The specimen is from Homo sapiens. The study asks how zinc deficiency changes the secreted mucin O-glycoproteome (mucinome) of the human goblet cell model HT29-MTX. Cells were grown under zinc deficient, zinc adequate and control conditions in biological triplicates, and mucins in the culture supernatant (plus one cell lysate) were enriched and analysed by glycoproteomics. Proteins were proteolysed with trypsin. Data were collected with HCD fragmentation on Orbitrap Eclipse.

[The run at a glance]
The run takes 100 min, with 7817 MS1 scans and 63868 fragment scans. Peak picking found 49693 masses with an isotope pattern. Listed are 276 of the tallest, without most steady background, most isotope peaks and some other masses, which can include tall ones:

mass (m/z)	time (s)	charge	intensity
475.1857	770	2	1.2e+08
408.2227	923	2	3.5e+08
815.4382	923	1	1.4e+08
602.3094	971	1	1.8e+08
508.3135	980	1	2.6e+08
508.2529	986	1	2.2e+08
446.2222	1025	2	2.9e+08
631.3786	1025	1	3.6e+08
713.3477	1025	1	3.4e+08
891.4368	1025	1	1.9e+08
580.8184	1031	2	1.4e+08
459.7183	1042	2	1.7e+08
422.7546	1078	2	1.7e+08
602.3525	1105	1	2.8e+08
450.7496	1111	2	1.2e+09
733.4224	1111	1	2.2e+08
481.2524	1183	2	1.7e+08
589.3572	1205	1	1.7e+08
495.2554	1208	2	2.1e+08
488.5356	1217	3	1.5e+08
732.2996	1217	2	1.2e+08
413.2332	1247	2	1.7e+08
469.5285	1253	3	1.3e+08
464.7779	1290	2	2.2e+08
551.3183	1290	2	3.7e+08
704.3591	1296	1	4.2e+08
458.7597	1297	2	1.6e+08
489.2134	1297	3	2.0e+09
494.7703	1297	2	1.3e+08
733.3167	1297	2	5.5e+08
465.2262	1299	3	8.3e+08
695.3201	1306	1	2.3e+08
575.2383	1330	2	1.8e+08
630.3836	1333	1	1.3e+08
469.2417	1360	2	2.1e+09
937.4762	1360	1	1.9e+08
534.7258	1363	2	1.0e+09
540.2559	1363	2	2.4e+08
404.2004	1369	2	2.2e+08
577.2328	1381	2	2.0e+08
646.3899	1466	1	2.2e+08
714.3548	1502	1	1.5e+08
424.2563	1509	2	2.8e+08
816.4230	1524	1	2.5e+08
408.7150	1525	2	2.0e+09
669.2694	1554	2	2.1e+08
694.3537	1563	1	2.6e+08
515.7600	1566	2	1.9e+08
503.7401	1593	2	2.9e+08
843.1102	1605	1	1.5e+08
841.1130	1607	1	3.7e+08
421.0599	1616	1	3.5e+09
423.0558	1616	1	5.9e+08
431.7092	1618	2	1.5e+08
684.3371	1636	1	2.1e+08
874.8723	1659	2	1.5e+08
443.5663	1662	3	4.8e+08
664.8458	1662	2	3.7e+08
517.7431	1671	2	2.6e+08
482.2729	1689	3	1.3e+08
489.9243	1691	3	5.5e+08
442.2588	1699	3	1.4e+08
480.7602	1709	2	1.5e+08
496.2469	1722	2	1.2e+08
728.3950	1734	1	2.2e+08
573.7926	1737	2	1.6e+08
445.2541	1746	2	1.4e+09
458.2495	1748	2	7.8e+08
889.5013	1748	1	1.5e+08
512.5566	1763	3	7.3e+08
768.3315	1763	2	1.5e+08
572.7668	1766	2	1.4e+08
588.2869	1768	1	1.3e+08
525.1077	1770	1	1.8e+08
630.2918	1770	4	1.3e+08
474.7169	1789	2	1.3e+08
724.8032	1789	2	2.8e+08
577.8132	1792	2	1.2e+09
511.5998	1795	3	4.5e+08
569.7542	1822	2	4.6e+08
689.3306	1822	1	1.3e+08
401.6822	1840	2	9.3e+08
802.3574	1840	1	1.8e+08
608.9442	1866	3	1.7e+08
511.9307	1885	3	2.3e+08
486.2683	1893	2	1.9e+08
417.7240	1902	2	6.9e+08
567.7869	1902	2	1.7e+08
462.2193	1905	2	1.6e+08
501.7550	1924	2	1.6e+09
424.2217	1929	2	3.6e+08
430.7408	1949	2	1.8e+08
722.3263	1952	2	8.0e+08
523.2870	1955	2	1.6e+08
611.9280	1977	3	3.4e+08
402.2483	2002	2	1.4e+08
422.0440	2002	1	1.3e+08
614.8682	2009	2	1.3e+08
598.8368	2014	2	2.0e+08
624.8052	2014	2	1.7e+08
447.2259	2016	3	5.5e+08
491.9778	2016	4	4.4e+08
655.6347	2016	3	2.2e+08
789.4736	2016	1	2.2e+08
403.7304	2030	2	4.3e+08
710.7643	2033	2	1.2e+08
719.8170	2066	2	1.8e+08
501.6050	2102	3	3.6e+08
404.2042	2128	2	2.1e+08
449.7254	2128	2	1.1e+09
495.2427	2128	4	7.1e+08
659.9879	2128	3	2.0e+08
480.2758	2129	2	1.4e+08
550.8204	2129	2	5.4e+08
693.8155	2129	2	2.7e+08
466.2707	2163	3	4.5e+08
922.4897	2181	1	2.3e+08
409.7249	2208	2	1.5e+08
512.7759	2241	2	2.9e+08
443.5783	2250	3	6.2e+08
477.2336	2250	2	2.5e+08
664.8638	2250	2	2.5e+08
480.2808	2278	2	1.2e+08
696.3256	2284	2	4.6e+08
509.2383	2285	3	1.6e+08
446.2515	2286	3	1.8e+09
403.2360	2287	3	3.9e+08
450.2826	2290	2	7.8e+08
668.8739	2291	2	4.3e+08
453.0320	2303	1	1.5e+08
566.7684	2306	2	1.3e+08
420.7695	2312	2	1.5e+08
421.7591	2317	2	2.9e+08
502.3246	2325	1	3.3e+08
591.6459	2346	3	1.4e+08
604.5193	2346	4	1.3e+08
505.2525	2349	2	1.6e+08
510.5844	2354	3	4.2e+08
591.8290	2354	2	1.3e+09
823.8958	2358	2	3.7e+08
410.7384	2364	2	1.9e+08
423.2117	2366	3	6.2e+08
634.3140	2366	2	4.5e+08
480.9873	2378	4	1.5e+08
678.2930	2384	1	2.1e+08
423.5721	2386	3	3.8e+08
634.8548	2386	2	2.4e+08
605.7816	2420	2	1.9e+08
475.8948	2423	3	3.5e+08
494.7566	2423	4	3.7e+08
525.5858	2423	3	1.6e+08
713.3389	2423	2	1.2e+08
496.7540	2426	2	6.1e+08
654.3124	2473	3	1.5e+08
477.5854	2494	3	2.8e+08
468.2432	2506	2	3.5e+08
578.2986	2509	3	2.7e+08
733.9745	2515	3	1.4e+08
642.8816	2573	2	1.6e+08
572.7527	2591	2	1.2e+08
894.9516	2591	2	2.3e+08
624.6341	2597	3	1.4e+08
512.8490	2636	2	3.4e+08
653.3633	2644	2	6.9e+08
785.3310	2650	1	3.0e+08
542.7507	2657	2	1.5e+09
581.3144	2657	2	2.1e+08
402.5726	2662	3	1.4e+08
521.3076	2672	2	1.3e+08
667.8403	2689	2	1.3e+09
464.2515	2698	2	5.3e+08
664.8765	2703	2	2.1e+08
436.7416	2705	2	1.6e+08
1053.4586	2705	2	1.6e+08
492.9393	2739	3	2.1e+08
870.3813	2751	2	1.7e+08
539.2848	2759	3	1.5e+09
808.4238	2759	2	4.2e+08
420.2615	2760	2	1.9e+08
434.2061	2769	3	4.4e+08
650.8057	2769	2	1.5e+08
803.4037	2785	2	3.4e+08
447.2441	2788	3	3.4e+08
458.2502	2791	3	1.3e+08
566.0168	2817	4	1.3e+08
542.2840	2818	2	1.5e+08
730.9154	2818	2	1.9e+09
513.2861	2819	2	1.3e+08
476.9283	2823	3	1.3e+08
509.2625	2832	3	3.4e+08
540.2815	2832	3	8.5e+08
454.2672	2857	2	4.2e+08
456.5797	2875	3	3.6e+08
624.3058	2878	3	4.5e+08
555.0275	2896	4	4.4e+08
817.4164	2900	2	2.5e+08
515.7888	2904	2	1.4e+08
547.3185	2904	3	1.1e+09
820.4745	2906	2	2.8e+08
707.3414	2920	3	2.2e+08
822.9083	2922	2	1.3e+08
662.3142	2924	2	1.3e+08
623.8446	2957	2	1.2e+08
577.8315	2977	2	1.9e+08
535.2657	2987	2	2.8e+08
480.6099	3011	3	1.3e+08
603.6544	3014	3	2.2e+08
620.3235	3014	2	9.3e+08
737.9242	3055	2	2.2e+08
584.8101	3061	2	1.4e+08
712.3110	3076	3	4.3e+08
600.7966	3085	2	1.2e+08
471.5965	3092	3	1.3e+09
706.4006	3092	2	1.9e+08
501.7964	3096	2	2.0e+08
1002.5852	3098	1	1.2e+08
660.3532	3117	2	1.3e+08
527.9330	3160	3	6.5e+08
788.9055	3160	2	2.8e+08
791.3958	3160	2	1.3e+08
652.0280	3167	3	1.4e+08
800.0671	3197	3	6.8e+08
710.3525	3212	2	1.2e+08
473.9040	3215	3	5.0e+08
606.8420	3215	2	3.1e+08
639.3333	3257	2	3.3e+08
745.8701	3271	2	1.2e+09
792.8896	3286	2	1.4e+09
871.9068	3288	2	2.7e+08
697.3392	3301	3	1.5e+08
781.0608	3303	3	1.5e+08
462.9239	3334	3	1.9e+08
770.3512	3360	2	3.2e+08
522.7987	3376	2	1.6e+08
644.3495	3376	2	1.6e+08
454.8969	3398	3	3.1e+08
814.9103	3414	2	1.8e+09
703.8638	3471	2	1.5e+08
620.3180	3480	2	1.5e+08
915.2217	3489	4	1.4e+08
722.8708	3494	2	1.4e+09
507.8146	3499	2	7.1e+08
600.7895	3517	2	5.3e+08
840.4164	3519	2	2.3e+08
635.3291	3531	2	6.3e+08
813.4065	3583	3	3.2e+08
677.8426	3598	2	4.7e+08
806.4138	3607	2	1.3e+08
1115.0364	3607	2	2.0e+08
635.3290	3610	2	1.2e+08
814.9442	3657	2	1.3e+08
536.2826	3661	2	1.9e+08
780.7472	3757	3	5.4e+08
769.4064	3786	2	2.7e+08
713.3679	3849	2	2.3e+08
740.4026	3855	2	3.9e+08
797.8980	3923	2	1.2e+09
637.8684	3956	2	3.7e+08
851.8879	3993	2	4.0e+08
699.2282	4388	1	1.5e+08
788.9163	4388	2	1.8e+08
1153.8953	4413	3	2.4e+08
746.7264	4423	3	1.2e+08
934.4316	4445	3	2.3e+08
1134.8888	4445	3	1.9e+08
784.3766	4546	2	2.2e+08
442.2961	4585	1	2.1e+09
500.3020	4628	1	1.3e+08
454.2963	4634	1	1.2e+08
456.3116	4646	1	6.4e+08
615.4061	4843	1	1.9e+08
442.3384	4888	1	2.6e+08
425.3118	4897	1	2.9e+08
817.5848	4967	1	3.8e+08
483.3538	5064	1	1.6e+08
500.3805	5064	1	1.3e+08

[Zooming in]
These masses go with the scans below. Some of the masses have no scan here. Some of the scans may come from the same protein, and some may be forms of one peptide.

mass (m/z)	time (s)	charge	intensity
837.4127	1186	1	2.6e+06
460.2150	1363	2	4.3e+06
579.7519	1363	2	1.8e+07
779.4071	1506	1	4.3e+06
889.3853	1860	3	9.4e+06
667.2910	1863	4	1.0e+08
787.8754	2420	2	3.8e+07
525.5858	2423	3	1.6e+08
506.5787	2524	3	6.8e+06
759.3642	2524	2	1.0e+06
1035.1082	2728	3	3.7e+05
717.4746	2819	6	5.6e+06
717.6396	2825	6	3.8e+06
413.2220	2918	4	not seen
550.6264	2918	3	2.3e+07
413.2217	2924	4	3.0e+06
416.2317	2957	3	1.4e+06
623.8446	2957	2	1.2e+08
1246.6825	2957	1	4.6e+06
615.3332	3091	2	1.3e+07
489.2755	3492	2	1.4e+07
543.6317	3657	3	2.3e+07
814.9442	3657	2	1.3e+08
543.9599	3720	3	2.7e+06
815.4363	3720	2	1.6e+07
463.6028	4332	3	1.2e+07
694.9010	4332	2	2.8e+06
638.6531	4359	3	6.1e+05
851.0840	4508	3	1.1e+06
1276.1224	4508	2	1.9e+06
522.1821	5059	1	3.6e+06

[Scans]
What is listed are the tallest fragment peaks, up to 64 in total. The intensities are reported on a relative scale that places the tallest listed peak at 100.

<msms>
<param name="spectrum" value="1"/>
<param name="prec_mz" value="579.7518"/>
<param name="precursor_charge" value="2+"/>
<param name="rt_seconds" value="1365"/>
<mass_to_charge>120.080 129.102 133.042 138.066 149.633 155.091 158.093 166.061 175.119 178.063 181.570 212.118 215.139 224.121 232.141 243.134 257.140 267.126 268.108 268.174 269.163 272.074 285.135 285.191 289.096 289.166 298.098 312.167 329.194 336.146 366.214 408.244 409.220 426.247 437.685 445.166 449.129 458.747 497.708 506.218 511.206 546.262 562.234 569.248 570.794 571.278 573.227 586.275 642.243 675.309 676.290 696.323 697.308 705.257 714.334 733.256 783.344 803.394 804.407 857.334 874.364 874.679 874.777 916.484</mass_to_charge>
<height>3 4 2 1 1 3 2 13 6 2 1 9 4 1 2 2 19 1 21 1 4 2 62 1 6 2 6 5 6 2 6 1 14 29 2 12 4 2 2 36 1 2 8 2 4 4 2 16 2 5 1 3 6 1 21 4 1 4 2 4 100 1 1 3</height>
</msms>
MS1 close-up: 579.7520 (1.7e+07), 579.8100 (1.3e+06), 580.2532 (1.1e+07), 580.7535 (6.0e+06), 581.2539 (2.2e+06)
Candidate sequences:
#1 FHC[Carbamidomethyl]QC[Carbamidomethyl]PPGR (confidence 99%)
From: Agrin (AGRN, O00468)
Peak assignments:
120.080,F immonium
133.042,C(cam) immonium
158.093,y1-NH3
175.119,y1
232.141,y2
257.140,a2
267.126,b2-H2O
285.135,b2
289.096,internal C[Carbamidomethyl]Q
298.098,internal HC[Carbamidomethyl]
312.167,y3-NH3
329.194,y3
409.220,y4-NH3
426.247,y4
437.685,y7 2+
445.166,b3
449.129,internal C[Carbamidomethyl]QC[Carbamidomethyl]
497.708,y8-NH3 2+
506.218,y8 2+
569.248,y5-NH3
573.227,b4
586.275,y5
697.308,y6-NH3
705.257,a5
714.334,y6
733.256,b5
857.334,y7-NH3
874.364,y7

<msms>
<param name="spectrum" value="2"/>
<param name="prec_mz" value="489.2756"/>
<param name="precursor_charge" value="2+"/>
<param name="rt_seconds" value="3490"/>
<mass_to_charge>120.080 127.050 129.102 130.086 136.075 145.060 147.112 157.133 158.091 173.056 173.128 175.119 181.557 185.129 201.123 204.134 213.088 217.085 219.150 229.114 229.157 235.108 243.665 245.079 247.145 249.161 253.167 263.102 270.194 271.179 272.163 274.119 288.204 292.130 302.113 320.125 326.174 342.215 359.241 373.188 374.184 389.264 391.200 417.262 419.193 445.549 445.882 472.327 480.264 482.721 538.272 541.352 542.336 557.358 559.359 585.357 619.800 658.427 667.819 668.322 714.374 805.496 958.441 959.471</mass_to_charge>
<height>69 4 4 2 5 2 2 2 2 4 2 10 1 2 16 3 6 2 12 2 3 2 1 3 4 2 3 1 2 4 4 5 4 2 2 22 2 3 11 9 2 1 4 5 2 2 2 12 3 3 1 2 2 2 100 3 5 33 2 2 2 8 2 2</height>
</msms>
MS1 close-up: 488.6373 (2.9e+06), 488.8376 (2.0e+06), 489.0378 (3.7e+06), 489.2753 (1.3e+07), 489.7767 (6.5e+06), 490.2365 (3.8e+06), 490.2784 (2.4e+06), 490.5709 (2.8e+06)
Candidate sequences:
#1 GDFVSLALR (confidence 99%)
From: Agrin (AGRN, O00468)
Peak assignments:
120.080,F immonium
145.060,a2
157.133,internal LA-CO
158.091,y1-NH3
173.056,b2
173.128,internal SL-CO
175.119,y1
185.129,internal LA
201.123,internal SL
219.150,internal FV-CO
235.108,internal DF-CO
247.145,internal FV
263.102,internal DF
270.194,y2-H2O
271.179,y2-NH3
272.163,internal SLA
288.204,y2
292.130,a3
302.113,b3-H2O
320.125,b3
342.215,y3-NH3
359.241,y3
391.200,a4
419.193,b4
472.327,y4
541.352,y5-H2O
542.336,y5-NH3
559.359,y5
658.427,y6
805.496,y7

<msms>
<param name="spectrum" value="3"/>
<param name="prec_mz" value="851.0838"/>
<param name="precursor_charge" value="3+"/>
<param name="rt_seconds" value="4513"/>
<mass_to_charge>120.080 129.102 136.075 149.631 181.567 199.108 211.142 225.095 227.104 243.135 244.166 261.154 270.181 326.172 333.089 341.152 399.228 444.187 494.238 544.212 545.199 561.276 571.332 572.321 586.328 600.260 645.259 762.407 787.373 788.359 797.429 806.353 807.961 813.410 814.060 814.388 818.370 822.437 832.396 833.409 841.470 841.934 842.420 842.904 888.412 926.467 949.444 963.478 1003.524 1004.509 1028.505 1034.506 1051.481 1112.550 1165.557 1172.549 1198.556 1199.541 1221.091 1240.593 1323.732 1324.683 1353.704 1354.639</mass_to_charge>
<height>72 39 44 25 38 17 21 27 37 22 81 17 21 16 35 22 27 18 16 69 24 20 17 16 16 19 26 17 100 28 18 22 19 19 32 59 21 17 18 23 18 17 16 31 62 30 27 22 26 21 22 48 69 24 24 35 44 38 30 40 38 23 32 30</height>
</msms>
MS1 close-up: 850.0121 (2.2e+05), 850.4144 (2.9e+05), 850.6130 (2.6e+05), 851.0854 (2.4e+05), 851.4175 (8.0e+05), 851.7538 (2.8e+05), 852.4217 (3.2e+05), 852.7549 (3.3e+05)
Candidate sequences:
#1 GVLELEGVEGQELFYTPEMADPK (confidence 99%)
From: Agrin (AGRN, O00468)
Peak assignments:
120.080,F immonium
129.102,a2
136.075,Y immonium
244.166,y2
270.181,b3
399.228,b4
544.212,internal PEMAD
561.276,y5
787.373,y7
797.429,b8
888.412,y8
926.467,b9
1051.481,y9
1198.556,y10
1240.593,b12
1353.704,b13

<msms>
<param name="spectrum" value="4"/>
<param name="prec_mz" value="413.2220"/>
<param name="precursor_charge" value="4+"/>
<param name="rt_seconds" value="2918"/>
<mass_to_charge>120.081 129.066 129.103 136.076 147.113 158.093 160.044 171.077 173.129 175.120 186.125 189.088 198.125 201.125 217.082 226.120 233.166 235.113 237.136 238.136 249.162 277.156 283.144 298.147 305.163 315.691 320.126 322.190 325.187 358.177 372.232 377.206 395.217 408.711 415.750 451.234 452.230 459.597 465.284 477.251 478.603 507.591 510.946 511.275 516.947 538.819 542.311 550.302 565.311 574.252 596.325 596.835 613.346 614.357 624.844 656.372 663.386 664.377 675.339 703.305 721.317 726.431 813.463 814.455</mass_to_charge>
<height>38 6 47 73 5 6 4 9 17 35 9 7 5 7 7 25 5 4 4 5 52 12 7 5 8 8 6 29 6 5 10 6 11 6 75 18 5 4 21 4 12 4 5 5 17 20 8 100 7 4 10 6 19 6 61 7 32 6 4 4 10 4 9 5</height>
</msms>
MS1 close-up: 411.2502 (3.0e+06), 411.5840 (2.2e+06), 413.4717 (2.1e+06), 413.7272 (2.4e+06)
Candidate sequences:
#1 TDGKGDFVSLALRDR (confidence 99%)
From: Agrin (AGRN, O00468)
Peak assignments:
120.081,F immonium
158.093,y1-NH3
173.129,internal SL-CO
175.120,y1
186.125,internal GK
189.088,a2
201.125,internal SL
217.082,b2
315.691,y5 2+
320.126,internal GDF
358.177,internal DGKG
372.232,y6 2+
415.750,y7 2+
459.597,y12 3+
465.284,y8 2+
478.603,y13 3+
516.947,y14 3+
538.819,y9 2+
542.311,y4-NH3
574.252,b6
613.346,y5-NH3
624.844,y11 2+
703.305,b7-H2O
721.317,b7
726.431,y6-NH3
813.463,y7-NH3

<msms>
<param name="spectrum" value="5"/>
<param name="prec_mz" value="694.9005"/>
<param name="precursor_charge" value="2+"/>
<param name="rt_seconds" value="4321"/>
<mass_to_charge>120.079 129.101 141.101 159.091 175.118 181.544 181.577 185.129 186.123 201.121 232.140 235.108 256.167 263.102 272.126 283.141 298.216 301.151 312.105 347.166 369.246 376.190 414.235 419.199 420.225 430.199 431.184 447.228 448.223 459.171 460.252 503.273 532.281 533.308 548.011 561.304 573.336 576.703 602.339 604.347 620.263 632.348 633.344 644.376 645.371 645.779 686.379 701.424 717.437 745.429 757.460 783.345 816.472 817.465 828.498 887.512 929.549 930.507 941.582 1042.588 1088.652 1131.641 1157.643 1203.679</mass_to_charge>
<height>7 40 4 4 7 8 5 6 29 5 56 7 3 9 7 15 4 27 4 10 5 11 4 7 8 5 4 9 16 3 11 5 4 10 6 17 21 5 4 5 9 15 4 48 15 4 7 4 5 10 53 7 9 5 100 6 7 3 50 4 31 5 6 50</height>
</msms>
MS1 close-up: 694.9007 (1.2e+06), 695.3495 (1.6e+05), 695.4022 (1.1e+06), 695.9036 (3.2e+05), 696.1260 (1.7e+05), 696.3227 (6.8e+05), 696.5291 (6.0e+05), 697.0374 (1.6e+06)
Candidate sequences:
#1 GKDFLALALLDGR (confidence 99%)
From: Agrin (AGRN, O00468)
Peak assignments:
120.079,F immonium
175.118,y1
185.129,internal LA
186.123,b2
232.140,y2
235.108,internal DF-CO
256.167,internal ALA
263.102,internal DF
283.141,b3-H2O
298.216,internal LAL
301.151,b3
347.166,y3
376.190,internal DFL
420.225,a4
447.228,internal DFLA
448.223,b4
460.252,y4
533.308,a5
561.304,b5
573.336,y5
602.339,y11 2+
604.347,a6
632.348,b6
644.376,y6
686.379,precursor-NH3 2+
745.429,b7
757.460,y7
816.472,b8
828.498,y8
929.549,b9
941.582,y9
1088.652,y10
1157.643,b11
1203.679,y11

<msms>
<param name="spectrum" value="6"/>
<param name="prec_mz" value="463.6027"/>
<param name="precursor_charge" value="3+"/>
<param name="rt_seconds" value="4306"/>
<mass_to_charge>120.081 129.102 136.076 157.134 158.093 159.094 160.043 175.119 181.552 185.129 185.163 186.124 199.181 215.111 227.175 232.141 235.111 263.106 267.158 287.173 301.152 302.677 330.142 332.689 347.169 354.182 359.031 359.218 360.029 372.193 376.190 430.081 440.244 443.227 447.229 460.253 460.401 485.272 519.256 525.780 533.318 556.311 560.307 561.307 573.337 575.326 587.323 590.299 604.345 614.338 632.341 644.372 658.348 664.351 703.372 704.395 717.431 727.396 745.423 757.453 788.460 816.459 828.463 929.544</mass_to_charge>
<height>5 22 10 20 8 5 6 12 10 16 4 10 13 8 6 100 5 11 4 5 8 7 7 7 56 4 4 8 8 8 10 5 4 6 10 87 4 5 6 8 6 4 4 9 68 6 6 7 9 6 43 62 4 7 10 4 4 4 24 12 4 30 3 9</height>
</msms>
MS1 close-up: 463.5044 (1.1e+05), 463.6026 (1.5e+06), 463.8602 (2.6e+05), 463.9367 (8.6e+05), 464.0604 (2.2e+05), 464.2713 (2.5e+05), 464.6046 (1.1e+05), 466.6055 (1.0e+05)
Same neutral mass as scan 5, at another charge and at about the same time. Shared peaks include scan 5's b9, y1, y2, y3, y4, y5, y6 and y7.
Candidate sequences:
#1 GKDFLALALLDGR (confidence 98%)
From: Agrin (AGRN, O00468)
Peak assignments:
120.081,F immonium
157.134,internal LA-CO
158.093,y1-NH3
175.119,y1
185.129,internal LA
186.124,b2
199.181,internal LL-CO
215.111,y2-NH3
227.175,internal LL
232.141,y2
263.106,internal DF
287.173,y5 2+
301.152,b3
330.142,y3-NH3
347.169,y3
376.190,internal DFL
443.227,y4-NH3
460.253,y4
556.311,y5-NH3
561.307,b5
573.337,y5
604.345,a6
614.338,b6-H2O
632.341,b6
644.372,y6
717.431,a7
745.423,b7
757.453,y7
816.459,b8
929.544,b9

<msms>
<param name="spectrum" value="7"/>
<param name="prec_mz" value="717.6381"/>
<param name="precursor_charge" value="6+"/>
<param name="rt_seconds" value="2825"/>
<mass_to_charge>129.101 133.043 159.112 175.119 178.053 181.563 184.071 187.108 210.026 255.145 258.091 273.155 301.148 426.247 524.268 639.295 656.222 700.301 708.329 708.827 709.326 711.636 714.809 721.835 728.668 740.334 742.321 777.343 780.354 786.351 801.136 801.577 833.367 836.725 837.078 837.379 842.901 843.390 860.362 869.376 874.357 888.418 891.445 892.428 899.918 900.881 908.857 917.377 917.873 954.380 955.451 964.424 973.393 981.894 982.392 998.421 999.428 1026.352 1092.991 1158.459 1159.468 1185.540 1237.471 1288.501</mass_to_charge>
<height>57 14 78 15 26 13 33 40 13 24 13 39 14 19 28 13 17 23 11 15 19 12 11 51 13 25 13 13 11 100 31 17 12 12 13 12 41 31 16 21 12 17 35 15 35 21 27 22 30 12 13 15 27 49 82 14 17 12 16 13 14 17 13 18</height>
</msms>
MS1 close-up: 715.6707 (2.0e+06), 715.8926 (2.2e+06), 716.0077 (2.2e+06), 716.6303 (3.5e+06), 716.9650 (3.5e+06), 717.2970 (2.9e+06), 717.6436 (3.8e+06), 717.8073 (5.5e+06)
Candidate sequences:
#1 GSGVGEC[Carbamidomethyl]GDHPC[Carbamidomethyl]LPNPC[Carbamidomethyl]HGGAPC[Carbamidomethyl]QN[Deamidated]LEAGRFHC[Carbamidomethyl]QC[Carbamidomethyl]PPGR (confidence 35%)
#2 GSGVGEC[Carbamidomethyl]GDHPC[Carbamidomethyl]LPNPC[Carbamidomethyl]HGGAPC[Carbamidomethyl]Q[Deamidated]NLEAGRFHC[Carbamidomethyl]QC[Carbamidomethyl]PPGR (confidence 35%)
#3 GSGVGEC[Carbamidomethyl]GDHPC[Carbamidomethyl]LPN[Deamidated]PC[Carbamidomethyl]HGGAPC[Carbamidomethyl]QNLEAGRFHC[Carbamidomethyl]QC[Carbamidomethyl]PPGR (confidence 15%)
#4 something unlisted (confidence 15%)
From: Agrin (AGRN, O00468)
Peak assignments for the leading candidate:
133.043,C(cam) immonium
175.119,y1
184.071,b3-H2O
273.155,a4
301.148,b4
426.247,y4
714.809,precursor-NH3 6+
721.835,y12 2+
777.343,y13-H2O 2+
786.351,y13 2+
842.901,y14 2+
874.357,y7
964.424,y16 2+
1092.991,y18 2+
1185.540,y21 2+

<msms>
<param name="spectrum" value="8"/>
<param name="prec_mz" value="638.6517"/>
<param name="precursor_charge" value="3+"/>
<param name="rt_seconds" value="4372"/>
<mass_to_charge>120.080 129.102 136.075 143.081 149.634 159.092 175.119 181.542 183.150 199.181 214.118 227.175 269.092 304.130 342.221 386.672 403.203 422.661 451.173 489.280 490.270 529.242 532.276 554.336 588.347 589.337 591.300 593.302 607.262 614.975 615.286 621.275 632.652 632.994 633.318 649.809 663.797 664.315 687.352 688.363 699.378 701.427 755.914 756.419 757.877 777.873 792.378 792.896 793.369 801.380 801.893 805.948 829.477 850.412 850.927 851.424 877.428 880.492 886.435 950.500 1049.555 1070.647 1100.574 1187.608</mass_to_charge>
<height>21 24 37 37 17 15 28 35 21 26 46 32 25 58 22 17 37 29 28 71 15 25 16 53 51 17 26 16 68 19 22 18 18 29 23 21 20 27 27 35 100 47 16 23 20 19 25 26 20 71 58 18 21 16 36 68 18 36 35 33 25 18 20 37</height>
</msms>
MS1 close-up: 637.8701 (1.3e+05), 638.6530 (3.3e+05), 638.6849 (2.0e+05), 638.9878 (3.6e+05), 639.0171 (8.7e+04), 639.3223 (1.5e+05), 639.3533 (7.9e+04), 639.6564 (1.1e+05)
Candidate sequences:
#1 AAAVSSGFDGAIQLVSLGGR with a calcium ion in place of two protons (+37.947 Da); the site is not settled (confidence 90%)
From: Agrin (AGRN, O00468)
Peak assignments:
120.080,F immonium
143.081,b2
175.119,y1
214.118,b3
489.280,y5
588.347,y6
614.975,y19 3+
632.652,precursor-H2O 3+
701.427,y7
757.877,y15 2+
792.378,y16-H2O 2+
801.380,y16 2+
829.477,y8
850.927,y17 2+
851.424,y17 2+ isotope
877.428,y18-H2O 2+
886.435,y18 2+
1070.647,y11

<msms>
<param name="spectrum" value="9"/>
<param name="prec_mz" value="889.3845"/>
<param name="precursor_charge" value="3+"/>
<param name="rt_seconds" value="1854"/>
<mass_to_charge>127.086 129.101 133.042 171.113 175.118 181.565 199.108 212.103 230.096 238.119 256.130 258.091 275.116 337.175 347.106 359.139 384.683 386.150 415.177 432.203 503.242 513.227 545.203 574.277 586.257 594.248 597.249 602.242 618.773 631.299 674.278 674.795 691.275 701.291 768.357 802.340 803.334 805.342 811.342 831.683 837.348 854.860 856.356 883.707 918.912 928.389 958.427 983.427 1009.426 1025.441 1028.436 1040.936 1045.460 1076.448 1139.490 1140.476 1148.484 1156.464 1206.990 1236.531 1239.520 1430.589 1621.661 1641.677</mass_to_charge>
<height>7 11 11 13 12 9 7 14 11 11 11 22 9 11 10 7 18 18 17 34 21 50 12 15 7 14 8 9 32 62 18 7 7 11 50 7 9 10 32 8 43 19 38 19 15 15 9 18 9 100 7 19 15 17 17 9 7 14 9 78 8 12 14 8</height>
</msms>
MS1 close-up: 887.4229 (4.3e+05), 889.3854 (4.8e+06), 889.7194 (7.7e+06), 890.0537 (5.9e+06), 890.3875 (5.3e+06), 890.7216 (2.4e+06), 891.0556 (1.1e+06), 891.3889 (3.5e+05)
Candidate sequences:
#1 VGPTC[Carbamidomethyl]ADEKSPC[Carbamidomethyl]QPNPC[Carbamidomethyl]HGAAPC[Carbamidomethyl]R (confidence 99%)
From: Agrin (AGRN, O00468)
Peak assignments:
129.101,a2
133.042,C(cam) immonium
171.113,internal PT-CO
175.118,y1
199.108,internal PT
212.103,internal PN
230.096,internal PC[Carbamidomethyl]-CO
238.119,internal GPT-H2O
256.130,internal GPT
258.091,internal PC[Carbamidomethyl]
359.139,internal PTC[Carbamidomethyl]
384.683,y7 2+
386.150,internal PC[Carbamidomethyl]Q
415.177,y3-NH3
432.203,y3
503.242,y4
513.227,y9 2+
545.203,internal PTC[Carbamidomethyl]AD
574.277,y5
586.257,b6
594.248,internal PC[Carbamidomethyl]HGAA
597.249,internal PC[Carbamidomethyl]QPN
618.773,y11 2+
631.299,y6
674.278,y12-NH3 2+
701.291,b7
768.357,y7
811.342,y14 2+
837.348,y22 3+
854.860,y15 2+
856.356,y23 3+
883.707,precursor-NH3 3+
918.912,y16 2+
928.389,y8
958.427,b9
983.427,y17 2+
1009.426,b18-H2O 2+
1025.441,y9
1028.436,b10-NH3
1040.936,y18 2+
1045.460,b10
1076.448,y19 2+
1139.490,y10
1156.464,y20 2+
1206.990,y21 2+
1236.531,y11
1430.589,b13
1621.661,y14
1641.677,b15

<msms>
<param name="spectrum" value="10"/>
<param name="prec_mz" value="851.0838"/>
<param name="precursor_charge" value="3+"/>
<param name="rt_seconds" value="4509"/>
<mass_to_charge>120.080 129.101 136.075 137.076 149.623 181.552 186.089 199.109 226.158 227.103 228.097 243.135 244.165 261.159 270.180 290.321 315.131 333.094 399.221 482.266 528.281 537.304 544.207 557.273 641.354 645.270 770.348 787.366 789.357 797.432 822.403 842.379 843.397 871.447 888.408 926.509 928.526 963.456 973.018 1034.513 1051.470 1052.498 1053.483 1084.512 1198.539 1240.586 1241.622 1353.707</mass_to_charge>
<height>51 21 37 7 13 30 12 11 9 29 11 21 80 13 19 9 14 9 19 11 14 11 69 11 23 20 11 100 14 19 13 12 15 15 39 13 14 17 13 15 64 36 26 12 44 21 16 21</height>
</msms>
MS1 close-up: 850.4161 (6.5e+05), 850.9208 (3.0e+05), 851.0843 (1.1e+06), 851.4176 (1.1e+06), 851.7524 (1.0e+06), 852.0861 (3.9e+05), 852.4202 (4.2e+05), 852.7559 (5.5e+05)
The same precursor as scan 3 and at about the same time. The peaks in common include that scan's b8, b12, b13, y2, y7, y8, y9 and y10.
Candidate sequences:
#1 GVLELEGVEGQELFYTPEMADPK (confidence 90%)
From: Agrin (AGRN, O00468)
Peak assignments:
120.080,F immonium
129.101,a2
136.075,Y immonium
137.076,Y immonium isotope
227.103,internal PE
243.135,internal LE
244.165,y2
261.159,internal LF
270.180,b3
399.221,b4
544.207,internal PEMAD
641.354,b6
770.348,y7-NH3
787.366,y7
797.432,b8
888.408,y8
1051.470,y9
1198.539,y10
1240.586,b12
1353.707,b13

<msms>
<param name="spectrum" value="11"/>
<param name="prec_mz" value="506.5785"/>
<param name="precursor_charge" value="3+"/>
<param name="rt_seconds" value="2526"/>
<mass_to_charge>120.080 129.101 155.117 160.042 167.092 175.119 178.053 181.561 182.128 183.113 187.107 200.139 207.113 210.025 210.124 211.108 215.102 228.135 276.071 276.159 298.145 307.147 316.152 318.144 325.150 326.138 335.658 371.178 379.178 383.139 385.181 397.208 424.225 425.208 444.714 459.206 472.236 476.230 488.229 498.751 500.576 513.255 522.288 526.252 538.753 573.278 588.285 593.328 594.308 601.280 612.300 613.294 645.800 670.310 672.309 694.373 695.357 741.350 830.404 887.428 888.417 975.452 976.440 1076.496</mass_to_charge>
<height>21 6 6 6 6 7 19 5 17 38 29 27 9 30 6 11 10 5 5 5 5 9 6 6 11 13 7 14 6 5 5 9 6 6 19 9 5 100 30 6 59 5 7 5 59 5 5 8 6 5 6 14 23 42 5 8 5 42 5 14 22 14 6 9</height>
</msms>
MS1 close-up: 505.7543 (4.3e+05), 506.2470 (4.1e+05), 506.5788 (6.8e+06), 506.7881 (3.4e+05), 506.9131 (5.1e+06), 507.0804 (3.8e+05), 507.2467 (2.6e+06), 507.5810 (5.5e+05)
Candidate sequences:
#1 QVDVTSFAGHPCTR (confidence 99%)
From: Agrin (AGRN, O00468)
Peak assignments:
120.080,F immonium
175.119,y1
187.107,internal VD-CO
200.139,a2
210.124,b2-H2O
211.108,b2-NH3
215.102,internal VD
228.135,b2
298.145,y5-H2O 2+
307.147,y5 2+
316.152,internal DVT
325.150,b3-H2O
326.138,b3-NH3
335.658,y6 2+
371.178,y7 2+
379.178,y3
424.225,b4-H2O
425.208,b4-NH3
444.714,y8 2+
459.206,y4-NH3
476.230,y4
488.229,y9 2+
500.576,precursor-H2O 3+
526.252,b5-NH3
538.753,y10 2+
588.285,y11 2+
612.300,b6-H2O
613.294,y5
645.800,y12 2+
670.310,y6
672.309,b13 2+
741.350,y7
830.404,b8-H2O
887.428,b9-H2O
888.417,y8
975.452,y9
1076.496,y10

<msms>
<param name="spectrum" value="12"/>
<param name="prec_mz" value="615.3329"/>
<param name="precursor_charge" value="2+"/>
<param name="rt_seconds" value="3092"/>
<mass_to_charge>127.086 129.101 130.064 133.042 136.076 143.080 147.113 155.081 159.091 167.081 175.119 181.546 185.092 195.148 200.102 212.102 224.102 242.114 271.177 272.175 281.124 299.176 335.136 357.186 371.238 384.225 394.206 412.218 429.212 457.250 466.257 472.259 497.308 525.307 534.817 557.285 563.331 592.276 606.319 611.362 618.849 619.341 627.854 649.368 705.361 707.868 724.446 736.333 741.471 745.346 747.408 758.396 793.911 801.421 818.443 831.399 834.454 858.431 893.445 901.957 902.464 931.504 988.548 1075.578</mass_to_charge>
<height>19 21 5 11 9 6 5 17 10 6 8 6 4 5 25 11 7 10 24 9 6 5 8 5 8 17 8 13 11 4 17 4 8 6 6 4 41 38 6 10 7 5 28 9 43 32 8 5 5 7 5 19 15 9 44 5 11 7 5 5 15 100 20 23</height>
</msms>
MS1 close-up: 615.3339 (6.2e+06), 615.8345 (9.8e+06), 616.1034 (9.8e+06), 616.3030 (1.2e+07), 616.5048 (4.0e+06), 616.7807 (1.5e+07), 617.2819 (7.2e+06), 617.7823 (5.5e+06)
Candidate sequences:
#1 GPSGLLLYN[Ammonia-loss]GQK (confidence 50%)
#2 GPSGLLLYNGQ[Ammonia-loss]K (confidence 25%)
#3 something unlisted (confidence 25%)
From: Agrin (AGRN, O00468), if the peptide is right
Peak assignments for the leading candidate:
127.086,a2
129.101,y1-H2O
136.076,Y immonium
147.113,y1
155.081,b2
224.102,b3-H2O
242.114,b3
281.124,b4-H2O
384.225,a5
394.206,b5-H2O
412.218,b5
429.212,y4
466.257,y8 2+
497.308,a6
525.307,b6
592.276,y5
606.319,precursor-H2O 2+
705.361,y6
801.421,y7-NH3
818.443,y7
988.548,y9
1075.578,y10

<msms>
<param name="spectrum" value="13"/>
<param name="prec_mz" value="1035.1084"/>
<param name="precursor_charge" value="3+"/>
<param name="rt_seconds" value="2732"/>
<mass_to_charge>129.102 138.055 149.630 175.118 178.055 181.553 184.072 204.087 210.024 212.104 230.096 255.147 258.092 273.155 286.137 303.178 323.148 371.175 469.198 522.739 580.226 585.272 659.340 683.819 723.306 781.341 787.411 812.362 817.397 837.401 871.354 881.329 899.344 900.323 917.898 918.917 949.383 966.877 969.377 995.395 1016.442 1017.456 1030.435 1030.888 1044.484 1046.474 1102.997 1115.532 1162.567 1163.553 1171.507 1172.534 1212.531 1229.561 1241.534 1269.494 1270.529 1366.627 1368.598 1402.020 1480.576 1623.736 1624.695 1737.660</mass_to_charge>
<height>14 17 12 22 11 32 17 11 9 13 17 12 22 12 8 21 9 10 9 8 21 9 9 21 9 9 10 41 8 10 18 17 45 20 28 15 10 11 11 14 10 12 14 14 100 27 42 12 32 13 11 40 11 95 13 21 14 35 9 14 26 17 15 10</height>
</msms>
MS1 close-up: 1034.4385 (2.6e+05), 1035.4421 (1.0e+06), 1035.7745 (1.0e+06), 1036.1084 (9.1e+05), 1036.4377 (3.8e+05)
Candidate sequences:
#1 SGVGEC[Carbamidomethyl]GDHPC[Carbamidomethyl]LPNPC[Carbamidomethyl]HGGAPC[Carbamidomethyl]QNLEAGR (confidence 99%)
From: Agrin (AGRN, O00468)
Peak assignments:
175.118,y1
212.104,internal PN
230.096,internal PC[Carbamidomethyl]-CO
258.092,internal PC[Carbamidomethyl]
273.155,y5 2+
286.137,internal VGE
303.178,y3
371.175,internal PC[Carbamidomethyl]L
522.739,y9 2+
580.226,internal PC[Carbamidomethyl]HGGA
659.340,y6
683.819,y13 2+
787.411,y7
812.362,y15 2+
881.329,b9-H2O
899.344,b9
917.898,y17 2+
1044.484,y9
1102.997,y20 2+
1115.532,y10
1171.507,y21 2+
1172.534,y11
1212.531,y12-NH3
1229.561,y12
1269.494,b12
1366.627,y13
1480.576,b14
1623.736,y15
1737.660,b16

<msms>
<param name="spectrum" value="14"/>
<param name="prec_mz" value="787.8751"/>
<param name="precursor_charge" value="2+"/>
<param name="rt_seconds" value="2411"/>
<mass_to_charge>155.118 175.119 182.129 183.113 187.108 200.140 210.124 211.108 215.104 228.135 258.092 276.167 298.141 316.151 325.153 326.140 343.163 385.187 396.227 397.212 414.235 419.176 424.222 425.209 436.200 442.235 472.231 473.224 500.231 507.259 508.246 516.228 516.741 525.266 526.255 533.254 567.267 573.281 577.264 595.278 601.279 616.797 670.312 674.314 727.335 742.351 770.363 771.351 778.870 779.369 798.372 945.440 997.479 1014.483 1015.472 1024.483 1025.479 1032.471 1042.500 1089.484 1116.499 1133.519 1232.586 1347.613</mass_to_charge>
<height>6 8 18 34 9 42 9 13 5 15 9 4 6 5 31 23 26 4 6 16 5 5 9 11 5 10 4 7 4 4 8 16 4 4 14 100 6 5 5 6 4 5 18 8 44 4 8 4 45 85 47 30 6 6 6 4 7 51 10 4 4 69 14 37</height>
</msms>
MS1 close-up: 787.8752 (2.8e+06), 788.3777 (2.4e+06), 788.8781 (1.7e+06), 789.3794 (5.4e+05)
Compared with scan 11, the neutral mass is about 57.02 Da heavier. Recurring here: that scan's b2 and y1. Moved by the same mass: that scan's y3 to 436.200, y4 to 533.254, y5 to 670.312, y6 to 727.335, y7 to 798.372.
Candidate sequences:
#1 QVDVTSFAGHPC[Carbamidomethyl]TR (confidence 99%)
From: Agrin (AGRN, O00468)
Peak assignments:
175.119,y1
187.108,internal VD-CO
200.140,a2
210.124,b2-H2O
211.108,b2-NH3
215.104,internal VD
228.135,b2
258.092,internal PC[Carbamidomethyl]
276.167,y2
298.141,internal DVT-H2O
316.151,internal DVT
325.153,b3-H2O
326.140,b3-NH3
343.163,b3
414.235,a4
419.176,y3-NH3
424.222,b4-H2O
425.209,b4-NH3
436.200,y3
442.235,b4
473.224,y8 2+
516.228,y4-NH3
516.741,y9 2+
525.266,b5-H2O
526.255,b5-NH3
533.254,y4
567.267,y10 2+
616.797,y11 2+
670.312,y5
674.314,y12 2+
727.335,y6
778.870,precursor-H2O 2+
779.369,precursor-NH3 2+
798.372,y7
945.440,y8
1024.483,b10-H2O
1025.479,b10-NH3
1032.471,y9
1042.500,b10
1116.499,y10-NH3
1133.519,y10
1232.586,y11
1347.613,y12

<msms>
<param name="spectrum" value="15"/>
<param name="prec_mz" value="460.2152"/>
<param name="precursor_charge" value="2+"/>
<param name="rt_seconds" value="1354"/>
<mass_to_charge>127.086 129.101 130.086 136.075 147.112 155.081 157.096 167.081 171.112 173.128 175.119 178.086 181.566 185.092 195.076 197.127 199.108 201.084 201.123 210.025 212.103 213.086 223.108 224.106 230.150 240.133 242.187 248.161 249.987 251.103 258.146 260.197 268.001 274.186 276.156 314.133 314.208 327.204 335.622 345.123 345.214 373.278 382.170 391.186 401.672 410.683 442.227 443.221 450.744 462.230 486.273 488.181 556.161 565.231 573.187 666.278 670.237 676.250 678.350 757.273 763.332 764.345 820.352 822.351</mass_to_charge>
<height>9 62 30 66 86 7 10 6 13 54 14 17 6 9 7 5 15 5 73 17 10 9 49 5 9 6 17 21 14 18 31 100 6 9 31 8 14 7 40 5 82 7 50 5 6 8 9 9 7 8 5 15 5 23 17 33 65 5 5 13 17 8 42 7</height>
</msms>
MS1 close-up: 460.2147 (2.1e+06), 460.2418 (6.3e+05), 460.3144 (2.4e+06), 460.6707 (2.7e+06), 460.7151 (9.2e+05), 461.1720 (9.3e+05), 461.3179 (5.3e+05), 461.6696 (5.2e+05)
Candidate sequences:
#1 VGPTCADEK (confidence 99%)
From: Agrin (AGRN, O00468)
Peak assignments:
129.101,a2
130.086,y1-NH3
147.112,y1
157.096,b2
258.146,y2-H2O
276.156,y2
382.170,y7 2+
391.186,y3
401.672,y8-H2O 2+
410.683,y8 2+
488.181,internal PTCAD
565.231,y5
666.278,y6
763.332,y7
820.352,y8

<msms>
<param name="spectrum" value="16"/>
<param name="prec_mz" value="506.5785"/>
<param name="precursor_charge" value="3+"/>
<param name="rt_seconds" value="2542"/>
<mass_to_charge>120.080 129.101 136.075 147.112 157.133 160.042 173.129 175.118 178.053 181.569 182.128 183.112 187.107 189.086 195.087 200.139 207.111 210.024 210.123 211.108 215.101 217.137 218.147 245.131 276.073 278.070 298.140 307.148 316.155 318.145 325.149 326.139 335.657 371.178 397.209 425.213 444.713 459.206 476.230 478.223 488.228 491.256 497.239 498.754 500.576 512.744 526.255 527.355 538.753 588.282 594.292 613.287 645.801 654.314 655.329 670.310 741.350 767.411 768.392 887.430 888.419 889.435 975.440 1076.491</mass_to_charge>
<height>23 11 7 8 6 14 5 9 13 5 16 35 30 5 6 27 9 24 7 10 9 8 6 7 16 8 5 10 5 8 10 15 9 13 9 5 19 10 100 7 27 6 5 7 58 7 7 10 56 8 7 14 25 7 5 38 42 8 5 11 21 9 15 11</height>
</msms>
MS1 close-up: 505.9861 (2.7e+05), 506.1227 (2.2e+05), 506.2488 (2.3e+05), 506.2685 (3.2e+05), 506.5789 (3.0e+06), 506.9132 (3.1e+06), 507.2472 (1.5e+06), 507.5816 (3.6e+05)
Same precursor as scan 11 and at about the same time. Recurring here: scan 11's y8, y8 2+, y9, y9 2+, y10, y10 2+, y11 2+ and y12 2+.
Candidate sequences:
#1 QVDVTSFAGHPCTR (confidence 99%)
From: Agrin (AGRN, O00468)
Peak assignments:
120.080,F immonium
175.118,y1
187.107,internal VD-CO
189.086,internal TS
195.087,internal GH
200.139,a2
210.123,b2-H2O
211.108,b2-NH3
215.101,internal VD
298.140,y5-H2O 2+
307.148,y5 2+
325.149,b3-H2O
326.139,b3-NH3
335.657,y6 2+
371.178,y7 2+
444.713,y8 2+
459.206,y4-NH3
476.230,y4
488.228,y9 2+
500.576,precursor-H2O 3+
512.744,b10-H2O 2+
526.255,b5-NH3
538.753,y10 2+
588.282,y11 2+
613.287,y5
645.801,y12 2+
670.310,y6
741.350,y7
887.430,b9-H2O
888.419,y8
975.440,y9
1076.491,y10

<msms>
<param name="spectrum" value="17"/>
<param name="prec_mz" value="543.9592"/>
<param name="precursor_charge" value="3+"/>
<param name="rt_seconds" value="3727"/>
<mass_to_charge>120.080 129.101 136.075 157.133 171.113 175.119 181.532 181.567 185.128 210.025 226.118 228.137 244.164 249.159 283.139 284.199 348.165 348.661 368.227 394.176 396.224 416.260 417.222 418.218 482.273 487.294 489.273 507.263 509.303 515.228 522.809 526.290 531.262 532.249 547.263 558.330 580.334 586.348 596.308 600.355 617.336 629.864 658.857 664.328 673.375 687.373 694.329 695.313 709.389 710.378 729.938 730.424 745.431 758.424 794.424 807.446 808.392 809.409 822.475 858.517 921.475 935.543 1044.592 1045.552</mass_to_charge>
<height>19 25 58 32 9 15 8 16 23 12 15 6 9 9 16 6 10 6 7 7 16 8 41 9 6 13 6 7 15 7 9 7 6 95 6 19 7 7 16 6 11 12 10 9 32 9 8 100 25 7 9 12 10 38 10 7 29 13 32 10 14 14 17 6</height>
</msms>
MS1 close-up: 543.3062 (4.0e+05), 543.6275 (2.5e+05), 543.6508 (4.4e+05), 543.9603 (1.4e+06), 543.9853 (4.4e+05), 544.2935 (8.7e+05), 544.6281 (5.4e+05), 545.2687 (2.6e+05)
Candidate sequences:
#1 ALEPQGLLLYN[Deamidated]GNAR (confidence 99%)
From: Agrin (AGRN, O00468)
Peak assignments:
136.075,Y immonium
157.133,a2
171.113,internal GL
175.119,y1
185.128,b2
226.118,internal PQ
283.139,internal PQG
284.199,internal GLL
348.165,y6 2+
396.224,internal PQGL
417.222,y4
515.228,y5-NH3
532.249,y5
596.308,b6
658.857,y12 2+
695.313,y6
709.389,b7
808.392,y7
822.475,b8
921.475,y8
935.543,b9

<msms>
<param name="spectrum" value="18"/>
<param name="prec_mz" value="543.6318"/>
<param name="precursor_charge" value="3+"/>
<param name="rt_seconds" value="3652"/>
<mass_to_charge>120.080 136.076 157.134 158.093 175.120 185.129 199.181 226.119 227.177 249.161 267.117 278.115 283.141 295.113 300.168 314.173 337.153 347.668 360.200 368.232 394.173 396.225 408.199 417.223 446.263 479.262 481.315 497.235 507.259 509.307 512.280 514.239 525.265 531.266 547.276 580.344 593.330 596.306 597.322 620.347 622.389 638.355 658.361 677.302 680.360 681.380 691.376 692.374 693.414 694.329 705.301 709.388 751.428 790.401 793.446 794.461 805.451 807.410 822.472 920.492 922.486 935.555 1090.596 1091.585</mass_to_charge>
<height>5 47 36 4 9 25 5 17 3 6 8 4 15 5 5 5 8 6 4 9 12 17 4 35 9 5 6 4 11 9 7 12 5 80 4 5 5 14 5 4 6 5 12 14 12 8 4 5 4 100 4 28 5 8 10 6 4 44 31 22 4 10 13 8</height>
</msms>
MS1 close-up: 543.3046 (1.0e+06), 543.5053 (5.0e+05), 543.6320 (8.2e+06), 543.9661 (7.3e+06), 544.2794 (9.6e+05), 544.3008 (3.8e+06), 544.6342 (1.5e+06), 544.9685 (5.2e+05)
Compared with scan 17, this peptide measures about 0.98 Da lighter. The peaks in common include that scan's b2, b6, b7, b8, b9, y1 and y4. Moved by the same mass, divided by the ion's charge: scan 17's y5 to 531.266, y6 to 694.329, y6 2+ to 347.668, y7 to 807.410, y8 to 920.492.
Candidate sequences:
#1 ALEPQGLLLYNGNAR (confidence 99%)
From: Agrin (AGRN, O00468)
Peak assignments:
136.076,Y immonium
157.134,a2
158.093,y1-NH3
175.120,y1
185.129,b2
199.181,internal LL-CO
226.119,internal PQ
227.177,internal LL
278.115,internal YN
283.141,internal PQG
314.173,b3
347.668,y6 2+
360.200,y3
396.225,internal PQGL
417.223,y4
509.307,internal PQGLL
514.239,y5-NH3
531.266,y5
596.306,b6
658.361,y12 2+
677.302,y6-NH3
691.376,b7-H2O
694.329,y6
709.388,b7
805.451,b8-NH3
807.410,y7
822.472,b8
920.492,y8
935.555,b9
1090.596,y10
Probable co-eluting peptide: M[Oxidation]FLSFPTTK (2+), giving b2 295.113, b3 408.199, y4 446.263, y5 593.330, y6 680.360, y7 793.446

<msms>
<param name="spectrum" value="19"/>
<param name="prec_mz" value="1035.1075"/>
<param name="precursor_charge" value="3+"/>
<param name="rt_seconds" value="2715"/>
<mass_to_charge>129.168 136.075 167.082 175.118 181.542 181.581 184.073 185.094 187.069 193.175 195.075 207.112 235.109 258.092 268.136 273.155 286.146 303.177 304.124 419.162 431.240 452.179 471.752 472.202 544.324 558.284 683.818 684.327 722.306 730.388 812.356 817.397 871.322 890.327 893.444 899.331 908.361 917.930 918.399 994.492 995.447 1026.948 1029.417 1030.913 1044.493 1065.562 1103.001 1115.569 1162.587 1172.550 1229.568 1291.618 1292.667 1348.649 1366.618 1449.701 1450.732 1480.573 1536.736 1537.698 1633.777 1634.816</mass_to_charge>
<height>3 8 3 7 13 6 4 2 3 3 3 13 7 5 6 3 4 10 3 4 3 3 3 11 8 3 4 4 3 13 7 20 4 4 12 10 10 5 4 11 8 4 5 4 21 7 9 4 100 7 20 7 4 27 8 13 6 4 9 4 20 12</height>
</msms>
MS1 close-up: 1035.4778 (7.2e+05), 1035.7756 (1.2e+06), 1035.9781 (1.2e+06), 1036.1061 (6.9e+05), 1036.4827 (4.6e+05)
The same precursor as scan 13 and at about the same time. The peaks in common include that scan's y5 2+, y9, y11, y12, y13, y13 2+, y15 2+ and y20 2+.
Candidate sequences:
#1 SGVGEC[Carbamidomethyl]GDHPC[Carbamidomethyl]LPNPC[Carbamidomethyl]HGGAPC[Carbamidomethyl]QNLEAGR (confidence 90%)
From: Agrin (AGRN, O00468)
Peak assignments:
175.118,y1
273.155,y5 2+
286.146,y3-NH3
303.177,y3
683.818,y13 2+
812.356,y15 2+
899.331,b9
1029.417,precursor-NH3 3+
1044.493,y9
1103.001,y20 2+
1172.550,y11
1229.568,y12
1366.618,y13
1480.573,b14

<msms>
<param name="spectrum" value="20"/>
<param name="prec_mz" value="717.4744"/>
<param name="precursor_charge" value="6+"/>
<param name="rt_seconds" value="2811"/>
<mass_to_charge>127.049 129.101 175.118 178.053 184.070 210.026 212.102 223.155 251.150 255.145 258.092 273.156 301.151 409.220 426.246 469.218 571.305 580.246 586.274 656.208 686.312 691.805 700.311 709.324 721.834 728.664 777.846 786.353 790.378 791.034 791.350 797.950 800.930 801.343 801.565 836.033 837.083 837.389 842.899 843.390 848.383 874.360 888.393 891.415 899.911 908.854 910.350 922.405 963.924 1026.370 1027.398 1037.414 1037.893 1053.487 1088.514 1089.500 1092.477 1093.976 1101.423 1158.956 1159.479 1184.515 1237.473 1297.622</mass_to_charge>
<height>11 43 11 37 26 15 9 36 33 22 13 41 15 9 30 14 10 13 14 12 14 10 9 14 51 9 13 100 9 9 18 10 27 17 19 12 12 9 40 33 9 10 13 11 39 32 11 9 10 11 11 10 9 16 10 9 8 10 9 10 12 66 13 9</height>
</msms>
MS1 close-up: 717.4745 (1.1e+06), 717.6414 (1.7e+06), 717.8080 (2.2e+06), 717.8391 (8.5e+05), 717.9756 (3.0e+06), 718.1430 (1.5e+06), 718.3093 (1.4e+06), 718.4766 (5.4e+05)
Against scan 1, the neutral mass is about 3141.31 Da heavier. Shared peaks include scan 1's y1, y4, y5 and y7.
Candidate sequences:
#1 GSGVGEC[Carbamidomethyl]GDHPC[Carbamidomethyl]LPNPC[Carbamidomethyl]HGGAPC[Carbamidomethyl]QNLEAGRFHC[Carbamidomethyl]QC[Carbamidomethyl]PPGR (confidence 90%)
From: Agrin (AGRN, O00468)
Peak assignments:
127.049,b2-H2O
175.118,y1
184.070,b3-H2O
273.156,a4
301.151,b4
409.220,y4-NH3
426.246,y4
586.274,y5
686.312,y11 2+
721.834,y12 2+
728.664,y18 3+
777.846,y13-NH3 2+
786.353,y13 2+
836.033,y22 3+
842.899,y14 2+
874.360,y7
891.415,y15-NH3 2+
899.911,y15 2+
1092.477,y18 2+

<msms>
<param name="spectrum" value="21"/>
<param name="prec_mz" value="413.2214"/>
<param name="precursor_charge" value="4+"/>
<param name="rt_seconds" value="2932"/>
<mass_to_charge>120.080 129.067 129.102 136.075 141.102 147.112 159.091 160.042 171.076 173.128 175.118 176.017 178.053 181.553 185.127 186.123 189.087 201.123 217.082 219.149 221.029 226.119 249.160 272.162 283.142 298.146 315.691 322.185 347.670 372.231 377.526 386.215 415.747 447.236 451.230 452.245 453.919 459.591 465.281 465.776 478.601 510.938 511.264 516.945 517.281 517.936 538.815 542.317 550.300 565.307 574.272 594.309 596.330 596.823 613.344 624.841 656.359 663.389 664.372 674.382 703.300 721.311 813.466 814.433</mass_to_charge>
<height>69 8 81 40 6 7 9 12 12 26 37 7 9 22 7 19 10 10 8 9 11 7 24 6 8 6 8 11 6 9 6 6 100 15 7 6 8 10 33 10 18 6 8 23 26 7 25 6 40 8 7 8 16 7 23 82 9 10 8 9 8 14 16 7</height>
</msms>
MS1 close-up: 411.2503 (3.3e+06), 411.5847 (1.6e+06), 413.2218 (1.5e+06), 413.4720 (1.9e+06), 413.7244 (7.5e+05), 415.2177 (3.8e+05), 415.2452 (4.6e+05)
Same precursor as scan 4 and at about the same time. Recurring here: that scan's y6 2+, y7 2+, y8 2+, y9 2+, y11 2+, y12 3+, y13 3+ and y14 3+.
Candidate sequences:
#1 TDGKGDFVSLALRDR (confidence 99%)
From: Agrin (AGRN, O00468)
Peak assignments:
120.080,F immonium
173.128,internal SL-CO
175.118,y1
185.127,internal LA
186.123,internal GK
189.087,a2
201.123,internal SL
217.082,b2
272.162,internal SLA
315.691,y5 2+
372.231,y6 2+
415.747,y7 2+
459.591,y12 3+
465.281,y8 2+
478.601,y13 3+
516.945,y14 3+
517.281,y14 3+ isotope
538.815,y9 2+
594.309,b12-NH3 2+
596.330,y10 2+
613.344,y5-NH3
624.841,y11 2+
703.300,b7-H2O
721.311,b7
813.466,y7-NH3

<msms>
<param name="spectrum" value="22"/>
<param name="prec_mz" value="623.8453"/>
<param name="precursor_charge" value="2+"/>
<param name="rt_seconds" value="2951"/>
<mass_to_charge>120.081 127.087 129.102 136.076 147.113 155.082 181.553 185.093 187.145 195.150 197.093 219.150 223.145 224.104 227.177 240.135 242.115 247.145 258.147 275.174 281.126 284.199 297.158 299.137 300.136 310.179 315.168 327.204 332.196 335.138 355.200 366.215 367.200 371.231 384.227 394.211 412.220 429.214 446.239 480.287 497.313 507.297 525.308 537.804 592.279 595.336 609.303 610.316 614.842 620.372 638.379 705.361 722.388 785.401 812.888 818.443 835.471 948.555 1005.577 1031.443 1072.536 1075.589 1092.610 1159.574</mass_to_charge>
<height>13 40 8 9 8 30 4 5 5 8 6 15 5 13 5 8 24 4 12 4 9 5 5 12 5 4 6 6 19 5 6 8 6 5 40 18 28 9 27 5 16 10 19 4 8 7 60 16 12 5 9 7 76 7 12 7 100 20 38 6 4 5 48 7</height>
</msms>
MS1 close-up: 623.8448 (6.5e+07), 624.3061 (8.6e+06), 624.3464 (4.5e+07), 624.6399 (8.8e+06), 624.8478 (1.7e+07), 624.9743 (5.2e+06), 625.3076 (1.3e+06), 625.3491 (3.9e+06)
Candidate sequences:
#1 GPSGLLLYNGQK (confidence 99%)
From: Agrin (AGRN, O00468)
Peak assignments:
127.087,a2
129.102,y1-H2O
136.076,Y immonium
147.113,y1
155.082,b2
185.093,internal PS
224.104,b3-H2O
227.177,internal LL
242.115,b3
258.147,y2-NH3
275.174,y2
281.126,b4-H2O
284.199,internal GLL
299.137,b4
315.168,y3-NH3
332.196,y3
335.138,internal YNG
355.200,internal PSGL
371.231,internal SGLL
384.227,a5
394.211,b5-H2O
412.220,b5
429.214,y4-NH3
446.239,y4
497.313,a6
507.297,b6-H2O
525.308,b6
537.804,y10-H2O 2+
592.279,y5-NH3
595.336,y11 2+
609.303,y5
614.842,precursor-H2O 2+
620.372,b7-H2O
705.361,y6-NH3
722.388,y6
818.443,y7-NH3
835.471,y7
948.555,y8
1005.577,y9
1075.589,y10-NH3
1092.610,y10

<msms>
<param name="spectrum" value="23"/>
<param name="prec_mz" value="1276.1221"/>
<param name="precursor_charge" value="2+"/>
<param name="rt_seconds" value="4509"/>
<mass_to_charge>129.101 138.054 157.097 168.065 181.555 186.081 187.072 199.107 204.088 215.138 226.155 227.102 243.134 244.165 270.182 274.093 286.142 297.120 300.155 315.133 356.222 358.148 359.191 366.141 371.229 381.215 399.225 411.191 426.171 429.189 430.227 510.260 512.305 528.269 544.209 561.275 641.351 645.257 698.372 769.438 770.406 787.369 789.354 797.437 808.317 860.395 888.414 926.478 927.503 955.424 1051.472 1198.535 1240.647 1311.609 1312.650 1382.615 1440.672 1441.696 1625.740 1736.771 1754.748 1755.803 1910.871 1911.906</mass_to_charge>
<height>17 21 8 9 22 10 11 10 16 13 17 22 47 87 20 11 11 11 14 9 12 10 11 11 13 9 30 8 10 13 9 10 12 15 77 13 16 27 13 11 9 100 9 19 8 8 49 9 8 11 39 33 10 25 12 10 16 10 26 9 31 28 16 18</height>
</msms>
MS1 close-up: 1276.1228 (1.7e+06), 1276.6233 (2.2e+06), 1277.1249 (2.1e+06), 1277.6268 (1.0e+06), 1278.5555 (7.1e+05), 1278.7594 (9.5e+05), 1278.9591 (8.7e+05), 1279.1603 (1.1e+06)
The same neutral mass as scan 3, at another charge and at about the same time. The peaks in common include scan 3's b8, b9, y2, y5, y7, y8, y9 and y10.
Candidate sequences:
#1 GVLELEGVEGQELFYTPEMADPK (confidence 99%)
From: Agrin (AGRN, O00468)
Peak assignments:
129.101,a2
157.097,b2
187.072,internal EG
199.107,internal TP
215.138,internal LE-CO
226.155,y2-H2O
227.102,internal PE
243.134,internal LE
244.165,y2
270.182,b3
300.155,internal LEG
359.191,y3
371.229,a4
381.215,b4-H2O
399.225,b4
430.227,y4
512.305,b5
544.209,internal PEMAD
561.275,y5
641.351,b6
698.372,b7
769.438,a8
787.369,y7
797.437,b8
888.414,y8
926.478,b9
1051.472,y9
1198.535,y10
1311.609,y11
1440.672,y12
1625.740,y14
1736.771,y15-H2O
1910.871,y17

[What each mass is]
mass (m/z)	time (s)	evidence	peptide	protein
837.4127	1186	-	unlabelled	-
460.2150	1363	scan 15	VGPTCADEK	AGRN
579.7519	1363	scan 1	FHC[Carbamidomethyl]QC[Carbamidomethyl]PPGR	AGRN
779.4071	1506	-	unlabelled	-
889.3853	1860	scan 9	VGPTC[Carbamidomethyl]ADEKSPC[Carbamidomethyl]QPNPC[Carbamidomethyl]HGAAPC[Carbamidomethyl]R	AGRN
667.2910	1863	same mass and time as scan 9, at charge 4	VGPTC[Carbamidomethyl]ADEKSPC[Carbamidomethyl]QPNPC[Carbamidomethyl]HGAAPC[Carbamidomethyl]R	AGRN
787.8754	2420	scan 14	QVDVTSFAGHPC[Carbamidomethyl]TR	AGRN
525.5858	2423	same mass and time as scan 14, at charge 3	QVDVTSFAGHPC[Carbamidomethyl]TR	AGRN
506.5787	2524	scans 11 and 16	QVDVTSFAGHPCTR	AGRN
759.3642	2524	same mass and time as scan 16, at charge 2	QVDVTSFAGHPCTR	AGRN
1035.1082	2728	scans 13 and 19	SGVGEC[Carbamidomethyl]GDHPC[Carbamidomethyl]LPNPC[Carbamidomethyl]HGGAPC[Carbamidomethyl]QNLEAGR	AGRN
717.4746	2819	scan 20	GSGVGEC[Carbamidomethyl]GDHPC[Carbamidomethyl]LPNPC[Carbamidomethyl]HGGAPC[Carbamidomethyl]QNLEAGRFHC[Carbamidomethyl]QC[Carbamidomethyl]PPGR	AGRN
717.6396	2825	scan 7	GSGVGEC[Carbamidomethyl]GDHPC[Carbamidomethyl]LPNPC[Carbamidomethyl]HGGAPC[Carbamidomethyl]QN[Deamidated]LEAGRFHC[Carbamidomethyl]QC[Carbamidomethyl]PPGR (site uncertain)	AGRN
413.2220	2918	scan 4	TDGKGDFVSLALRDR	AGRN
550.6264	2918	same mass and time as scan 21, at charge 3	TDGKGDFVSLALRDR	AGRN
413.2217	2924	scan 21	TDGKGDFVSLALRDR	AGRN
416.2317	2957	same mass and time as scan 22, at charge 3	GPSGLLLYNGQK	AGRN
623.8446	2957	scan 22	GPSGLLLYNGQK	AGRN
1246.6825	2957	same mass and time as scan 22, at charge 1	GPSGLLLYNGQK	AGRN
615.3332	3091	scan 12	GPSGLLLYN[Ammonia-loss]GQK (only a guess)	AGRN, if the peptide is right
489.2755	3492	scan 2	GDFVSLALR	AGRN
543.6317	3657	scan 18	ALEPQGLLLYNGNAR	AGRN
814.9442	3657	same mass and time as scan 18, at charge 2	ALEPQGLLLYNGNAR	AGRN
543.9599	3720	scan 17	ALEPQGLLLYN[Deamidated]GNAR	AGRN
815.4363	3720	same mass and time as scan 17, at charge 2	ALEPQGLLLYN[Deamidated]GNAR	AGRN
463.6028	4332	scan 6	GKDFLALALLDGR	AGRN
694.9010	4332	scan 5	GKDFLALALLDGR	AGRN
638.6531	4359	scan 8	AAAVSSGFDGAIQLVSLGGR and a calcium ion in place of two protons (+37.947 Da), position not fixed by the fragments	AGRN
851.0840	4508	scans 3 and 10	GVLELEGVEGQELFYTPEMADPK	AGRN
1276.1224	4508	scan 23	GVLELEGVEGQELFYTPEMADPK	AGRN
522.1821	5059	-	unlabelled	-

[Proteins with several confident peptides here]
- Scans 1, 2, 3, 4, 5, 6, 7, 8, 9, 10, 11, 13, 14, 15, 16, 17, 18, 19, 20, 21, 22 and 23: 13 peptides of Agrin (AGRN, O00468). These scans cover residues 1136-1158, 1402-1429, 1542-1604, 1672-1698, 1781-1800 and 1811-1824 of its 2068 residues. Scan 12 may belong here too.